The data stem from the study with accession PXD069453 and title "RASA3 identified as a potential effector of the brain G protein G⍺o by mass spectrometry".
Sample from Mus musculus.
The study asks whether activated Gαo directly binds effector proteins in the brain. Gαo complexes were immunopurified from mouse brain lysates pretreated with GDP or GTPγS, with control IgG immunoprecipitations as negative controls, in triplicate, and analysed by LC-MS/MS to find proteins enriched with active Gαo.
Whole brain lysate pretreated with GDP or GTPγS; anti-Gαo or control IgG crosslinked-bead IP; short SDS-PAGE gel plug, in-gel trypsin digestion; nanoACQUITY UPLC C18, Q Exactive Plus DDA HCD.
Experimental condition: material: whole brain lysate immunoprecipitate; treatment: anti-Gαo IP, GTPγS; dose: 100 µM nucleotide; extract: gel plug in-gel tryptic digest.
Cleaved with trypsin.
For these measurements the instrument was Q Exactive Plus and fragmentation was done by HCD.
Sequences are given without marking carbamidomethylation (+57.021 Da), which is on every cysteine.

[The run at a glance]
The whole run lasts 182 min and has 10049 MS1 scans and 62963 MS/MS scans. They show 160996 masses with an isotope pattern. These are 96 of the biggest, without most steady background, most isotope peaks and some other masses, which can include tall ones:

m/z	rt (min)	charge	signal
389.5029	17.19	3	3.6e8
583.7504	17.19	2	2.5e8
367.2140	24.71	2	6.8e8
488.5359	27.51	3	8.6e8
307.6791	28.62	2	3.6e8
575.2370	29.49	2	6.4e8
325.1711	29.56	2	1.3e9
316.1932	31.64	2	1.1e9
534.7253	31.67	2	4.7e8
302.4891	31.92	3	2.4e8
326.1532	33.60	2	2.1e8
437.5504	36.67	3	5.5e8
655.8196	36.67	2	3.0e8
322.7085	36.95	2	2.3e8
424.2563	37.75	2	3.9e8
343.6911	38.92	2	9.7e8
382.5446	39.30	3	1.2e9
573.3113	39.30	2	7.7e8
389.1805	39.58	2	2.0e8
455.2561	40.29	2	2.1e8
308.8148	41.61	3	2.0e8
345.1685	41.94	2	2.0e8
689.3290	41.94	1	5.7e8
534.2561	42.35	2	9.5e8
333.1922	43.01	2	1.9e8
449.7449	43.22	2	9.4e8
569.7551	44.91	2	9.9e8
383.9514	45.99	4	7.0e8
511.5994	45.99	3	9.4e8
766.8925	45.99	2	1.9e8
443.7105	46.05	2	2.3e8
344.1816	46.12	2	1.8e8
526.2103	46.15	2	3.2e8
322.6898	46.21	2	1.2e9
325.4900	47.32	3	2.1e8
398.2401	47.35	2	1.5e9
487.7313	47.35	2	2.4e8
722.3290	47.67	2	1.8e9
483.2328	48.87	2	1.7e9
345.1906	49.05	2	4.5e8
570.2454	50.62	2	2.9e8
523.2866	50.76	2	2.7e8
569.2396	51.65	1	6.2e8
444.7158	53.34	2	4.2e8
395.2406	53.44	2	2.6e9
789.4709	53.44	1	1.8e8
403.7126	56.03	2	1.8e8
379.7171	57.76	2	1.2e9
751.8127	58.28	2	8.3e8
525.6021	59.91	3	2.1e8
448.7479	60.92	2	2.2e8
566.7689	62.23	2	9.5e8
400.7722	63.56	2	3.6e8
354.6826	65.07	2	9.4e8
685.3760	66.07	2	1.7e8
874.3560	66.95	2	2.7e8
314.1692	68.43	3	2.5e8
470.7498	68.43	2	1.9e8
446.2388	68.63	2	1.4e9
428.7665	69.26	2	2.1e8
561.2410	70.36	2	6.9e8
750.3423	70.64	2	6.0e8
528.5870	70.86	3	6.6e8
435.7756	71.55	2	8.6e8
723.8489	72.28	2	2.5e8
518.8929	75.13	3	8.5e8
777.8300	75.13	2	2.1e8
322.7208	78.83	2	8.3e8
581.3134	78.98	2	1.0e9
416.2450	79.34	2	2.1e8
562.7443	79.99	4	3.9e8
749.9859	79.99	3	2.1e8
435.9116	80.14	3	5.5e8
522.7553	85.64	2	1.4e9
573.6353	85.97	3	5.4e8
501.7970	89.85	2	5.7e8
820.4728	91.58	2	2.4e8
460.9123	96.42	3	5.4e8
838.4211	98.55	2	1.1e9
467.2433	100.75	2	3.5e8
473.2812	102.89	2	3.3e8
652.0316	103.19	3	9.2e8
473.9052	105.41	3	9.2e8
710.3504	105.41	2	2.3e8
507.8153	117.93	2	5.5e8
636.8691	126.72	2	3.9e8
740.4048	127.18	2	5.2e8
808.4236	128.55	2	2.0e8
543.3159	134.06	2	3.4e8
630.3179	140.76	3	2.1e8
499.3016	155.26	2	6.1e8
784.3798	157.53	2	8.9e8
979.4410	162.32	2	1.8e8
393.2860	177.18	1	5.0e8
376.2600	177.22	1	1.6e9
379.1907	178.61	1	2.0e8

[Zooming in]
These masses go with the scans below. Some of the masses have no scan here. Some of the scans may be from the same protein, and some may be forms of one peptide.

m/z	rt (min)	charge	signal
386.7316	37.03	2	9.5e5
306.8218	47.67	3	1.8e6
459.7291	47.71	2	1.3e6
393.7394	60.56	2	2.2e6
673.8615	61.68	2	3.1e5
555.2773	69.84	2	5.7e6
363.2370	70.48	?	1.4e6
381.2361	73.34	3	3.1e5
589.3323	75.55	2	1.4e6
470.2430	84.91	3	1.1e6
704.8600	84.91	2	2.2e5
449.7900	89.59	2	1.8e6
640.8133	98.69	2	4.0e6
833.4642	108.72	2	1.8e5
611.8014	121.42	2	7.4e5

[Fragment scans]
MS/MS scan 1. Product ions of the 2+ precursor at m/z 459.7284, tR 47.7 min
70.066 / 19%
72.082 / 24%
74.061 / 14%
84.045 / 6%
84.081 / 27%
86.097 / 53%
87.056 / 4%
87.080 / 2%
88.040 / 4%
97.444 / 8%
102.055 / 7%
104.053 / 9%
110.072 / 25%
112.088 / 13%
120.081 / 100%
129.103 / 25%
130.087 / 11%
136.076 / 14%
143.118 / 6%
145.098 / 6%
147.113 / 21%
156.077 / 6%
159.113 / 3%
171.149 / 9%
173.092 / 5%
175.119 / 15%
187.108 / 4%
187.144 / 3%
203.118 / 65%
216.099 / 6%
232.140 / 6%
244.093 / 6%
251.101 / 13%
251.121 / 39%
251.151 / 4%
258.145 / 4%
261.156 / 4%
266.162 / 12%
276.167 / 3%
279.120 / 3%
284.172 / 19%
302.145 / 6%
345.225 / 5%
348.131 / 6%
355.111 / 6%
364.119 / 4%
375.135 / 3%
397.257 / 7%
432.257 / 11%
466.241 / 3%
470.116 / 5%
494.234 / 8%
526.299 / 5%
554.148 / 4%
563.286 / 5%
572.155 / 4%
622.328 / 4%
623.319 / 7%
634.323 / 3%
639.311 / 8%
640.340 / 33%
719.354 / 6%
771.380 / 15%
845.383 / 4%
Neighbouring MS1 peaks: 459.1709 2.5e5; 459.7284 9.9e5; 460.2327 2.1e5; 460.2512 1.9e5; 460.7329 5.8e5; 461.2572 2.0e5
Ion assignments:
| m/z | ion |
|---|---|
| 147.113 | y1 +K |
| 284.172 | y2 +H |
| 397.257 | y3 +L |
| 526.299 | y4 +E |
| 640.340 | y5 +N |
| 771.380 | y6 +M |
| 279.120 | b2 +FM |
| 129.103 | y1-H2O |
| 130.087 | y1-NH3 |
| 266.162 | y2-H2O |
| 622.328 | y5-H2O |
| 623.319 | y5-NH3 |
| 251.121 | a2 |
| 216.099 | internal NE-CO |
| 244.093 | internal NE |
| 251.151 | internal LH |
| 375.135 | internal MNE |
| 494.234 | internal NELH |
| 84.045 | E-H2O immonium |
| 84.081 | K-NH3 immonium |
| 86.097 | L/I immonium |
| 87.056 | N immonium |
| 102.055 | E immonium |
| 104.053 | M immonium |
| 110.072 | H immonium |
| 120.081 | F immonium |
Call: FMNELHK, almost certain
Protein: Synaptotagmin-1 (Syt1, P46096)

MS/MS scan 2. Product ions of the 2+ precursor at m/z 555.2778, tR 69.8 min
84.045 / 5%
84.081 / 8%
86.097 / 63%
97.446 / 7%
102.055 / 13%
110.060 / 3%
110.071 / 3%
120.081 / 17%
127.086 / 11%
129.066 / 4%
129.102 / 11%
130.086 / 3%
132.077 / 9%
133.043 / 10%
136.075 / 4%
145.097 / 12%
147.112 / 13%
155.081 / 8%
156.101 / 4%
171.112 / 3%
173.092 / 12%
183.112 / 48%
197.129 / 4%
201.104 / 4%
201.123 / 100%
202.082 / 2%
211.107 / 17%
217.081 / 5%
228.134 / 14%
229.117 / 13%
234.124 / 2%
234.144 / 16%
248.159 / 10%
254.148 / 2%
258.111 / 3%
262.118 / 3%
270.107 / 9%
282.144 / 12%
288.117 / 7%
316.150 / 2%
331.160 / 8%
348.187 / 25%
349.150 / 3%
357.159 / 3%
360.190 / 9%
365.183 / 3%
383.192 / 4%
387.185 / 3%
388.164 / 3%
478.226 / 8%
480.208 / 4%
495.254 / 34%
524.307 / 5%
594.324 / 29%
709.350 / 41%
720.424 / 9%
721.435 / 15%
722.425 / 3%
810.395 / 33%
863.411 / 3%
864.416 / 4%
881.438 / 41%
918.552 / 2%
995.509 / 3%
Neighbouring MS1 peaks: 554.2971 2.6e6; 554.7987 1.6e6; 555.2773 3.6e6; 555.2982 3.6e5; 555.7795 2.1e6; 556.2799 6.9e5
Ion assignments:
| m/z | ion |
|---|---|
| 147.112 | y1 +K |
| 234.144 | y2 +S |
| 348.187 | y3 +N |
| 495.254 | y4 +F |
| 594.324 | y5 +V |
| 709.350 | y6 +D |
| 810.395 | y7 +T |
| 881.438 | y8 +A |
| 229.117 | b2 +EV |
| 129.102 | y1-H2O |
| 130.086 | y1-NH3 |
| 331.160 | y3-NH3 |
| 478.226 | y4-NH3 |
| 864.416 | y8-NH3 |
| 211.107 | b2-H2O |
| 282.144 | b3-H2O |
| 383.192 | b4-H2O |
| 102.055 | a1 |
| 201.123 | a2 |
| 145.097 | internal AT-CO |
| 155.081 | internal AT-H2O |
| 171.112 | internal VA |
| 173.092 | internal AT |
| 202.082 | internal NS |
| 217.081 | internal TD |
| 234.124 | internal FN-CO |
| 262.118 | internal FN |
| 270.107 | internal ATD-H2O |
| 288.117 | internal ATD |
| 316.150 | internal TDV |
| 349.150 | internal FNS |
| 387.185 | internal VATD |
| 84.045 | E-H2O immonium |
| 84.081 | K-NH3 immonium |
| 120.081 | F immonium |
Call: EVATDVFNSK, almost certain
Protein: Tumor necrosis factor alpha-induced protein 8 (Tnfaip8, Q921Z5)

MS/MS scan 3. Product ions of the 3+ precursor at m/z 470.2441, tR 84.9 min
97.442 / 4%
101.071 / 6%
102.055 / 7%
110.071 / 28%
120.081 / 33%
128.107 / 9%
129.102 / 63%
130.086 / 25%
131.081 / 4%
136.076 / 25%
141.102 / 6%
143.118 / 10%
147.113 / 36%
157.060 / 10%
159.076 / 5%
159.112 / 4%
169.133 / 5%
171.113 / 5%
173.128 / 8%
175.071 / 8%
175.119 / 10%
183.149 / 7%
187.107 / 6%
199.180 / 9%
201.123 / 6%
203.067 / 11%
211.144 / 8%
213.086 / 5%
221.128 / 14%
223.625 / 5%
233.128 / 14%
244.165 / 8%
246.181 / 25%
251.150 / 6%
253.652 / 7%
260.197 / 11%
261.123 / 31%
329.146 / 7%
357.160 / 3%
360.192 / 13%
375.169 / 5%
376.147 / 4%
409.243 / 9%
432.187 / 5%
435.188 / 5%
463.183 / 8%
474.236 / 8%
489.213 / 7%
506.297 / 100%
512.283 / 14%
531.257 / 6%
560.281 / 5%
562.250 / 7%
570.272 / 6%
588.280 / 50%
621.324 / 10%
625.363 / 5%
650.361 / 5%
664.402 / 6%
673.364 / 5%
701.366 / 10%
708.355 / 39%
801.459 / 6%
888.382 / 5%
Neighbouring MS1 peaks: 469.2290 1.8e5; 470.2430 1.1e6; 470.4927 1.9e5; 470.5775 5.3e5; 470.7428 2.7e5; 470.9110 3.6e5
Ion assignments:
| m/z | ion |
|---|---|
| 147.113 | y1 +K |
| 246.181 | y2 +V |
| 409.243 | y3 +Y |
| 506.297 | y4 +P |
| 253.652 | y4++ |
| 621.324 | y5 +D |
| 708.355 | y6 +S |
| 375.169 | b3 +KMD |
| 474.236 | b4 +V |
| 531.257 | b5 +G |
| 588.280 | b6 +G |
| 701.366 | b7 +L |
| 129.102 | y1-H2O |
| 130.086 | y1-NH3 |
| 357.160 | b3-H2O |
| 570.272 | b6-H2O |
| 560.281 | a6 |
| 143.118 | internal GL-CO |
| 171.113 | internal GL |
| 173.128 | internal LS-CO |
| 175.071 | internal SD-CO |
| 201.123 | internal LS |
| 203.067 | internal SD |
| 213.086 | internal DP |
| 233.128 | internal PY-CO |
| 261.123 | internal PY |
| 329.146 | internal DVGG |
| 360.192 | internal PYV |
| 376.147 | internal DPY |
| 463.183 | internal SDPY |
| 136.076 | Y immonium |
Call: KMDVGGLSDPYVK, almost certain
Protein: Synaptotagmin-1 (Syt1, P46096) (or a close relative)

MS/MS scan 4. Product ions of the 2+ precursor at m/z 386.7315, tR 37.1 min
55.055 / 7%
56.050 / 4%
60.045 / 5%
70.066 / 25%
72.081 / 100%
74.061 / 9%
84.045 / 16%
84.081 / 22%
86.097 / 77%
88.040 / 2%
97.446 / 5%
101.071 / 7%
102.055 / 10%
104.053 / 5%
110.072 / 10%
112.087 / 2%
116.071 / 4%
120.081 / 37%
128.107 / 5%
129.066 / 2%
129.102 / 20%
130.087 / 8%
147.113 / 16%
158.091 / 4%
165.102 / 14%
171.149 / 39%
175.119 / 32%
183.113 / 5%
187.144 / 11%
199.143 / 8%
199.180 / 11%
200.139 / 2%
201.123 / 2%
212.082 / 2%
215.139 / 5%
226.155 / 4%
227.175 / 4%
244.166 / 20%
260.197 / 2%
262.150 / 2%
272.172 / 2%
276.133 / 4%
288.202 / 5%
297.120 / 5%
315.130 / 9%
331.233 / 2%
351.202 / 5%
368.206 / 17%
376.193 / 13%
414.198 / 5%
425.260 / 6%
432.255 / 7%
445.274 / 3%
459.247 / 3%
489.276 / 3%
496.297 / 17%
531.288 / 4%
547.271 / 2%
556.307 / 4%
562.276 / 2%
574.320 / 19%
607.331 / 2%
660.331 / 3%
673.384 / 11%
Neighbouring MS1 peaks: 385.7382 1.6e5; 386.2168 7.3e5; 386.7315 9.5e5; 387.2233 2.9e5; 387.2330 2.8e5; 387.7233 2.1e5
Ion assignments:
| m/z | ion |
|---|---|
| 147.113 | y1 +K |
| 260.197 | y2 +L |
| 331.233 | y3 +A |
| 445.274 | y4 +N |
| 574.320 | y5 +E |
| 673.384 | y6 +V |
| 199.143 | b2 +VV |
| 129.102 | y1-H2O |
| 130.087 | y1-NH3 |
| 556.307 | y5-H2O |
| 171.149 | a2 |
| 297.120 | internal ENA-H2O |
| 315.130 | internal ENA |
| 414.198 | internal VENA |
| 72.081 | V immonium |
| 84.045 | E-H2O immonium |
| 84.081 | K-NH3 immonium |
| 86.097 | L/I immonium |
| 102.055 | E immonium |
Call: VVENALK, almost certain
Protein: Importin-11 (Ipo11, Q8K2V6)

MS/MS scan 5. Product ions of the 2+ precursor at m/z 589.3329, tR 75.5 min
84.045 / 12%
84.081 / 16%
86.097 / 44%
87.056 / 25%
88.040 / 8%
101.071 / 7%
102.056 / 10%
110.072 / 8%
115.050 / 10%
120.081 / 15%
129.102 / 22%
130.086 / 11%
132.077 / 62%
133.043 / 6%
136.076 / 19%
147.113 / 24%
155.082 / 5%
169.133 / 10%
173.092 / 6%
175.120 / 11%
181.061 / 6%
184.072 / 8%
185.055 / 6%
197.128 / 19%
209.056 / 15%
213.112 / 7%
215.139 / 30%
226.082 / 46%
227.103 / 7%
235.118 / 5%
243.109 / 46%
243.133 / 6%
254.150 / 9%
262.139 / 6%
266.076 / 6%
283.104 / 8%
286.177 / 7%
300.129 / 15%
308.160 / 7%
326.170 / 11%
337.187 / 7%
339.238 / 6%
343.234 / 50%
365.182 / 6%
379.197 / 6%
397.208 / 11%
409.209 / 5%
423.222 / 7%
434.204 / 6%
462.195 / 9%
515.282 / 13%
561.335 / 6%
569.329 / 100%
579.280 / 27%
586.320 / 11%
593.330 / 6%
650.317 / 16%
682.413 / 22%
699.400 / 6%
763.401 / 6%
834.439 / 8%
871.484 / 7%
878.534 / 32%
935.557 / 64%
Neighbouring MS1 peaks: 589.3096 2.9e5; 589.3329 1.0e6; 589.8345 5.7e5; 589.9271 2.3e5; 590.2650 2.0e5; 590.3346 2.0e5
Ion assignments:
| m/z | ion |
|---|---|
| 147.113 | y1 +K |
| 343.234 | y3 +PV |
| 569.329 | y5 +PE |
| 682.413 | y6 +I |
| 878.534 | y8 +PV |
| 935.557 | y9 +G |
| 243.109 | b2 +NQ |
| 300.129 | b3 +G |
| 129.102 | y1-H2O |
| 130.086 | y1-NH3 |
| 226.082 | b2-NH3 |
| 283.104 | b3-NH3 |
| 87.056 | a1 |
| 155.082 | internal GP |
| 169.133 | internal PV-CO |
| 197.128 | internal PV |
| 227.103 | internal PE |
| 254.150 | internal GPV |
| 308.160 | internal EPV-H2O |
| 326.170 | internal EPV |
| 423.222 | internal PEPV |
| 84.045 | E-H2O immonium |
| 84.081 | K-NH3 immonium |
| 86.097 | L/I immonium |
| 101.071 | Q immonium |
| 102.056 | E immonium |
Call: NQGPVIPEPVK, almost certain
Protein: Microtubule-associated protein 6 (Map6, Q7TSJ2)
Apparently also in the isolation window: EITALAPSTM[Oxidation]K, 2+, precursor 589.31. Ions: b2 243.133, y5 579.280, y6 650.317, y7 763.401, y8 834.439

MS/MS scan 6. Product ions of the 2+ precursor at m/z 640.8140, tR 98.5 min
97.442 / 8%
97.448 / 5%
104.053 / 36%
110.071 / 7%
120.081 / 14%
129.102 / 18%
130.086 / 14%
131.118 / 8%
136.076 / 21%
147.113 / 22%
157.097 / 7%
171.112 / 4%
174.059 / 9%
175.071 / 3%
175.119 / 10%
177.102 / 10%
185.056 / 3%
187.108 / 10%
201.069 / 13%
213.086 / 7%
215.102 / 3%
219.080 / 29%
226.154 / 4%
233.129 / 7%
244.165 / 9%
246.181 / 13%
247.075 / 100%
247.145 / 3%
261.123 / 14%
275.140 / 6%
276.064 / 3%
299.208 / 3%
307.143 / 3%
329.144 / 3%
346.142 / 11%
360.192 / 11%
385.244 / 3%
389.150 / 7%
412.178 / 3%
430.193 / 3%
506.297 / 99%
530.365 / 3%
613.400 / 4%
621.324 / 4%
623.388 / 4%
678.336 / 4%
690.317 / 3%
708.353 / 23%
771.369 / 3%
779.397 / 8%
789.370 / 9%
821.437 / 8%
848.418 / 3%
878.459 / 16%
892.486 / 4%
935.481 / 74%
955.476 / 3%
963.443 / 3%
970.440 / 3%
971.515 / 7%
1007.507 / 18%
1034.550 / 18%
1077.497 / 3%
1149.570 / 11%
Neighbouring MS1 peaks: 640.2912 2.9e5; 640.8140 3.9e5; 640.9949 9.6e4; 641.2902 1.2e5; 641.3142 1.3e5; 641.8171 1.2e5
Compared with scan 3, the neutral mass is about 128.10 Da lighter. Shared peaks include scan 3's y1, y2, y4, y5 and y6. Moved by the same mass: that scan's b3 to 247.075 (b2 here), b4 to 346.142 (b3 here).
Ion assignments:
| m/z | ion |
|---|---|
| 147.113 | y1 +K |
| 246.181 | y2 +V |
| 506.297 | y4 +PY |
| 621.324 | y5 +D |
| 708.353 | y6 +S |
| 821.437 | y7 +L |
| 878.459 | y8 +G |
| 935.481 | y9 +G |
| 1034.550 | y10 +V |
| 1149.570 | y11 +D |
| 247.075 | b2 +MD |
| 346.142 | b3 +V |
| 129.102 | y1-H2O |
| 130.086 | y1-NH3 |
| 219.080 | a2 |
| 157.097 | internal VG |
| 171.112 | internal GL |
| 187.108 | internal DV-CO |
| 213.086 | internal DP |
| 215.102 | internal DV |
| 233.129 | internal PY-CO |
| 261.123 | internal PY |
| 329.144 | internal DVGG |
| 360.192 | internal PYV |
| 104.053 | M immonium |
| 136.076 | Y immonium |
Call: MDVGGLSDPYVK, almost certain
Protein: Synaptotagmin-1 (Syt1, P46096) (or a close relative)

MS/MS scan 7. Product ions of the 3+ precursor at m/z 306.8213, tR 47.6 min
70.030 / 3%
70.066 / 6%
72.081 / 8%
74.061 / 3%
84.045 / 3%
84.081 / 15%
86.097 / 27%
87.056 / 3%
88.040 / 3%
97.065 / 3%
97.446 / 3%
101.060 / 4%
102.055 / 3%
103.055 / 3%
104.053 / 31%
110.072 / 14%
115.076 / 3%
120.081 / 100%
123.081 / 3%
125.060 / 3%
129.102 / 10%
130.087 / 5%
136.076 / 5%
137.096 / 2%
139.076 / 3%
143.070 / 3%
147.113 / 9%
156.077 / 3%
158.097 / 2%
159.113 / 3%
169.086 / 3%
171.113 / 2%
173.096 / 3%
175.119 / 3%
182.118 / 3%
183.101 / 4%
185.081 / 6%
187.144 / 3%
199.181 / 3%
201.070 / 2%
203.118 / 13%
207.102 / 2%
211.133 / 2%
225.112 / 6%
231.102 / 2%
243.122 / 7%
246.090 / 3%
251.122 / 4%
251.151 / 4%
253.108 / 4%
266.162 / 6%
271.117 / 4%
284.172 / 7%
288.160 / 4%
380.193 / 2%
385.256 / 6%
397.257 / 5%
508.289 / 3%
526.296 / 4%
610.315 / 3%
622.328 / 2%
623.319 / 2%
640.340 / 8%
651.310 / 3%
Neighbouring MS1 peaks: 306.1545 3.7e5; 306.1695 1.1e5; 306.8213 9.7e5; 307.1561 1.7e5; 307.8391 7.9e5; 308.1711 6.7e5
The same neutral mass as scan 1, in a different charge state and at about the same time. Recurring here: scan 1's y1, y2, y3, y4 and y5.
Ion assignments:
| m/z | ion |
|---|---|
| 147.113 | y1 +K |
| 74.061 | y1++ |
| 284.172 | y2 +H |
| 397.257 | y3 +L |
| 526.296 | y4 +E |
| 640.340 | y5 +N |
| 129.102 | y1-H2O |
| 130.087 | y1-NH3 |
| 266.162 | y2-H2O |
| 508.289 | y4-H2O |
| 622.328 | y5-H2O |
| 623.319 | y5-NH3 |
| 251.122 | a2 |
| 246.090 | internal MN |
| 251.151 | internal LH |
| 380.193 | internal ELH |
| 84.045 | E-H2O immonium |
| 84.081 | K-NH3 immonium |
| 86.097 | L/I immonium |
| 87.056 | N immonium |
| 102.055 | E immonium |
| 104.053 | M immonium |
| 110.072 | H immonium |
| 120.081 | F immonium |
Call: FMNELHK, almost certain
Protein: Synaptotagmin-1 (Syt1, P46096)

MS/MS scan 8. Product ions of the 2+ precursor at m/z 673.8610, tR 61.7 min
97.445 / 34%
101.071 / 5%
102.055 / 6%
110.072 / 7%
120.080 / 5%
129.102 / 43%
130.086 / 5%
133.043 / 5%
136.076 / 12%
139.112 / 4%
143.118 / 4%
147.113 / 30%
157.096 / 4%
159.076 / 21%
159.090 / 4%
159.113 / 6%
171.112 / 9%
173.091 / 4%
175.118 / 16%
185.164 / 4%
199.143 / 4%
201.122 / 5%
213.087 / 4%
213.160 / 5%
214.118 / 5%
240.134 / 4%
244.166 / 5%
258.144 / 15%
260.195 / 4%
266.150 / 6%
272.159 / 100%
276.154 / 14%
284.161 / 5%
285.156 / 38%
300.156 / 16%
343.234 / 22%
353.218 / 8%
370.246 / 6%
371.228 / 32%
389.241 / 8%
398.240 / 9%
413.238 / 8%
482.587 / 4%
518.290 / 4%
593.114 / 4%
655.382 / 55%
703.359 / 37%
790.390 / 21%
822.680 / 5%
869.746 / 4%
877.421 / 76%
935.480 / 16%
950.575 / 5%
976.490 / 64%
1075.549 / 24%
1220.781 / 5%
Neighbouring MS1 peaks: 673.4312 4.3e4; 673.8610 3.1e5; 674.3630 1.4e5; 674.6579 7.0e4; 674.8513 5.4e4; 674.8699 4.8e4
Ion assignments:
| m/z | ion |
|---|---|
| 147.113 | y1 +K |
| 703.359 | y6 |
| 790.390 | y7 +S |
| 877.421 | y8 +S |
| 976.490 | y9 +V |
| 1075.549 | y10 +V |
| 159.076 | b2 +TG |
| 272.159 | b3 +L |
| 371.228 | b4 +V |
| 129.102 | y1-H2O |
| 130.086 | y1-NH3 |
| 353.218 | b4-H2O |
| 244.166 | a3 |
| 343.234 | a4 |
| 143.118 | internal GL-CO |
| 171.112 | internal GL |
| 185.164 | internal LV-CO |
| 199.143 | internal VV |
| 213.160 | internal LV |
| 101.071 | Q immonium |
| 102.055 | E immonium |
Call: TGLVVSSPTQETK, highly likely / TGLVVSSPTQTEK, less likely
Protein: Transmembrane protein 19 (Tmem19, Q91W52)

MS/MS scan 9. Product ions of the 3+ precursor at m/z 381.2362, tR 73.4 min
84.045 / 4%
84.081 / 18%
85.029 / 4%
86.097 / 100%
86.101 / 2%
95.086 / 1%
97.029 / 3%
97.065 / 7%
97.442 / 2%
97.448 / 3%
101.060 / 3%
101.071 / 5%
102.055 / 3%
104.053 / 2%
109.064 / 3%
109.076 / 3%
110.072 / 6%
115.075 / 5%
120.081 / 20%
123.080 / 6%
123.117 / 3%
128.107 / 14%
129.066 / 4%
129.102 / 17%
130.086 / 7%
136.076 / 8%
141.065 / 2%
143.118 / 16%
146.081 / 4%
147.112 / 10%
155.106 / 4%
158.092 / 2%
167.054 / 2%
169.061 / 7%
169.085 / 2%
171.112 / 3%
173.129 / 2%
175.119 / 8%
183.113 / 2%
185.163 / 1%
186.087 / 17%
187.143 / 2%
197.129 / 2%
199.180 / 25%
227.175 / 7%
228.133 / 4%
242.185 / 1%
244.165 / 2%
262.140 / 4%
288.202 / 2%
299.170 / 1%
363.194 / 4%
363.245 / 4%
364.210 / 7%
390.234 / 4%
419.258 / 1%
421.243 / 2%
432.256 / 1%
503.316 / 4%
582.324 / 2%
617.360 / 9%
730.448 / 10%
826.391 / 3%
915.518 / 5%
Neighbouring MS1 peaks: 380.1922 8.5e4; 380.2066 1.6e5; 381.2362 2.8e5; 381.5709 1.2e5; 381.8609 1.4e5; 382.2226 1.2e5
Ion assignments:
| m/z | ion |
|---|---|
| 147.112 | y1 +K |
| 262.140 | y2 +D |
| 390.234 | y3 +K |
| 503.316 | y4 +L |
| 617.360 | y5 +N |
| 730.448 | y6 +L |
| 915.518 | y8 +GQ |
| 227.175 | b2 +LI |
| 129.102 | y1-H2O |
| 130.086 | y1-NH3 |
| 421.243 | y7-NH3++ |
| 199.180 | a2 |
| 143.118 | internal IG-CO |
| 158.092 | internal GQ-CO |
| 171.112 | internal IG |
| 186.087 | internal GQ |
| 228.133 | internal LN |
| 242.185 | internal LK |
| 299.170 | internal IGQ |
| 84.045 | Q-NH3 immonium |
| 84.081 | K-NH3 immonium |
| 86.097 | L/I immonium |
| 101.071 | Q immonium |
Call: LIGQLNLKDK, almost certain
Protein: Ubiquitin carboxyl-terminal hydrolase 9X (Usp9x, P70398)

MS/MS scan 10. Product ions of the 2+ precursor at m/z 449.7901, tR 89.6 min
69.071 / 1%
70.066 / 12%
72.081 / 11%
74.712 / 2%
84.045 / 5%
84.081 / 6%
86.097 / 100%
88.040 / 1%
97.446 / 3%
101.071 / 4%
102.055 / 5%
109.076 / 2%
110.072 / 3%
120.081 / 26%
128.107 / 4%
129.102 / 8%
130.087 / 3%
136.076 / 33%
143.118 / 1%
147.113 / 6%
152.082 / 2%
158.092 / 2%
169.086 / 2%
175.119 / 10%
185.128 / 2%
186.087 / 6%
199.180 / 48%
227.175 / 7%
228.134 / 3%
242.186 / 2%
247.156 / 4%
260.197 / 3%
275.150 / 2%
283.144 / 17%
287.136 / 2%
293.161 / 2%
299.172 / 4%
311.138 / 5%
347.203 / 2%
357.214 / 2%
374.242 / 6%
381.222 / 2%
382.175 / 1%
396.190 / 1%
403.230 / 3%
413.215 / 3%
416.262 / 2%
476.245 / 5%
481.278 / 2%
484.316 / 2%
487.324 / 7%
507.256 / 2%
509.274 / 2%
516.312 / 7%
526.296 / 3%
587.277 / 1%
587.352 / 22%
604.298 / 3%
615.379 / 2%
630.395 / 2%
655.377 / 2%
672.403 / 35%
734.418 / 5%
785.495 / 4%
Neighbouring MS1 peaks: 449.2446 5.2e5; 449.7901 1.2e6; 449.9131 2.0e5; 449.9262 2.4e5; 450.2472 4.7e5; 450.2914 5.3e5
Relative to scan 9, this peptide measures about 243.12 Da lighter. Recurring here: that scan's b2 and y1. Moved by the same mass: that scan's y4 to 260.197 (y2 here), y5 to 374.242 (y3 here), y6 to 487.324 (y4 here), y8 to 672.403 (y6 here).
Ion assignments:
| m/z | ion |
|---|---|
| 147.113 | y1 +K |
| 260.197 | y2 +L |
| 374.242 | y3 +N |
| 487.324 | y4 +L |
| 615.379 | y5 +Q |
| 672.403 | y6 +G |
| 785.495 | y7 +I |
| 227.175 | b2 +LI |
| 129.102 | y1-H2O |
| 130.087 | y1-NH3 |
| 242.186 | y2-H2O |
| 357.214 | y3-NH3 |
| 655.377 | y6-NH3 |
| 199.180 | a2 |
| 158.092 | internal GQ-CO |
| 186.087 | internal GQ |
| 228.134 | internal LN |
| 299.172 | internal IGQ |
| 413.215 | internal GQLN |
| 84.045 | Q-NH3 immonium |
| 84.081 | K-NH3 immonium |
| 86.097 | L/I immonium |
| 101.071 | Q immonium |
Call: LIGQLNLK, almost certain
Protein: Ubiquitin carboxyl-terminal hydrolase 9X (Usp9x, P70398)

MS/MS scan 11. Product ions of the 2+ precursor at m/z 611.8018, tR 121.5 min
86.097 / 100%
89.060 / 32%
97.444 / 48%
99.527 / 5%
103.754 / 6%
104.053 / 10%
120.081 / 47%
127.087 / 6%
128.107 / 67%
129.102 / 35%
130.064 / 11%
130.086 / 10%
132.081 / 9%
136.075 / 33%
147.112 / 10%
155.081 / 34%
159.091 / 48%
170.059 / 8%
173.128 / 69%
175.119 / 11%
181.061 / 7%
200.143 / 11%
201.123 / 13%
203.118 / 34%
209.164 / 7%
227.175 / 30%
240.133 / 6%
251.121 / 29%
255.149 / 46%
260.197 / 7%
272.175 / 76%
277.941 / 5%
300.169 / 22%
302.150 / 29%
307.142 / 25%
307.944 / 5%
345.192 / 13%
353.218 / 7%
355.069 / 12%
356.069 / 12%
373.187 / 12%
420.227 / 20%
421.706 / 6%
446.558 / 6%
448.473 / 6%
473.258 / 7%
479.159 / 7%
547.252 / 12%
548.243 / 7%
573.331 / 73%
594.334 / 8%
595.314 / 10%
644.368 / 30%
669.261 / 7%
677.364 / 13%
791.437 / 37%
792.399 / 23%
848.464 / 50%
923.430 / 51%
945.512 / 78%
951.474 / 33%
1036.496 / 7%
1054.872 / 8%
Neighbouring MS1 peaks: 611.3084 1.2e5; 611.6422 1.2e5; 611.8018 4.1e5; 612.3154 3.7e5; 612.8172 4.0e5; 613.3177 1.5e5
Ion assignments:
| m/z | ion |
|---|---|
| 147.112 | y1 +K |
| 307.142 | y2 +C |
| 420.227 | y3 +L |
| 677.364 | y6 +GTV |
| 792.399 | y7 +D |
| 923.430 | y8 +M |
| 300.169 | b2 +WL |
| 129.102 | y1-H2O |
| 130.086 | y1-NH3 |
| 272.175 | a2 |
| 373.187 | internal VLC |
| 86.097 | L/I immonium |
| 104.053 | M immonium |
| 159.091 | W immonium |
Call: WLMDGTVLCK, almost certain
Protein: Transgelin-3 (Tagln3, Q9R1Q8)

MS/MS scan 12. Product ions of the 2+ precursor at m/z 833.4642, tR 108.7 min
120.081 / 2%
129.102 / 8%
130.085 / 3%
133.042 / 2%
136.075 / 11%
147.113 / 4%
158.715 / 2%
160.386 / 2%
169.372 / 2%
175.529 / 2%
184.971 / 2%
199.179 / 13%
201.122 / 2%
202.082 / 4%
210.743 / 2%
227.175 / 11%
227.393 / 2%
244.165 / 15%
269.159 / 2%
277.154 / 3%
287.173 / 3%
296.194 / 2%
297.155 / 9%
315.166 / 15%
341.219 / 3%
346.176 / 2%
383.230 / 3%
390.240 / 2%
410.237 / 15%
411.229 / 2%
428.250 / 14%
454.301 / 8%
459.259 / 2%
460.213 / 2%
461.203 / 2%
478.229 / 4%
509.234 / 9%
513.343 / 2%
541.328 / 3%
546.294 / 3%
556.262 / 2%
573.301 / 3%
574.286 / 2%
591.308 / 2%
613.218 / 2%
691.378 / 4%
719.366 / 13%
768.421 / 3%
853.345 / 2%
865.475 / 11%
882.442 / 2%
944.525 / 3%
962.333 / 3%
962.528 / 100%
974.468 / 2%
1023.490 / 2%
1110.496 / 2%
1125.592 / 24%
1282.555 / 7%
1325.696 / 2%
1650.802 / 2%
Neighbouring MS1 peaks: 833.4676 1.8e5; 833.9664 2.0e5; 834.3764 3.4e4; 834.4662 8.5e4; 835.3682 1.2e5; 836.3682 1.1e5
Ion assignments:
| m/z | ion |
|---|---|
| 147.113 | y1 +K |
| 244.165 | y2 +P |
| 454.301 | y4 +PI |
| 768.421 | y7 +GQE |
| 865.475 | y8 +P |
| 962.528 | y9 +P |
| 1125.592 | y10 +Y |
| 1325.696 | y12 +SL |
| 227.175 | b2 +LI |
| 341.219 | b3 +N |
| 428.250 | b4 +S |
| 541.328 | b5 +L |
| 129.102 | y1-H2O |
| 130.085 | y1-NH3 |
| 944.525 | y9-H2O |
| 410.237 | b4-H2O |
| 199.179 | a2 |
| 201.122 | internal SL |
| 202.082 | internal NS |
| 277.154 | internal LY |
| 297.155 | internal INS-H2O |
| 315.166 | internal INS |
| 478.229 | internal NSLY |
| 509.234 | internal PPGQE |
| 136.075 | Y immonium |
Call: LINSLYPPGQEPIPK, almost certain
Protein: Transgelin-3 (Tagln3, Q9R1Q8)

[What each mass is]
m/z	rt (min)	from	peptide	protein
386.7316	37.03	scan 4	VVENALK	Ipo11
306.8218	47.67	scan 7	FMNELHK	Syt1
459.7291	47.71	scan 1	FMNELHK	Syt1
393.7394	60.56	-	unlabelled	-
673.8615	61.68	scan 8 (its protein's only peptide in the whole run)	TGLVVSSPTQETK	Tmem19 (rests on one peptide)
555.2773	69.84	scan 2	EVATDVFNSK	Tnfaip8
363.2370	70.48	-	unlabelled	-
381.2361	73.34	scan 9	LIGQLNLKDK	Usp9x
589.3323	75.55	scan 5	NQGPVIPEPVK	Map6
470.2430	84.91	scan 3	KMDVGGLSDPYVK	Syt1 (or a close relative)
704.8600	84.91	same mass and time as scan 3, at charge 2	KMDVGGLSDPYVK	Syt1 (or a close relative)
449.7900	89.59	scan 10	LIGQLNLK	Usp9x
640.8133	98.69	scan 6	MDVGGLSDPYVK	Syt1 (or a close relative)
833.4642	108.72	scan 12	LINSLYPPGQEPIPK	Tagln3
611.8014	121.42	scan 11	WLMDGTVLCK	Tagln3

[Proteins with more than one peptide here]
- Scans 1, 3, 6 and 7: 3 peptides of Synaptotagmin-1 (Syt1, P46096). These scans cover residues 46-52 and 301-313 of its 421 residues. 2 of the peptides could also come from a close relative.
- Scans 9 and 10: 2 peptides of Ubiquitin carboxyl-terminal hydrolase 9X (Usp9x, P70398). These scans cover residues 949-958 of its 2559 residues.
- Scans 11 and 12: 2 peptides of Transgelin-3 (Tagln3, Q9R1Q8). These scans cover residues 55-79 of its 199 residues.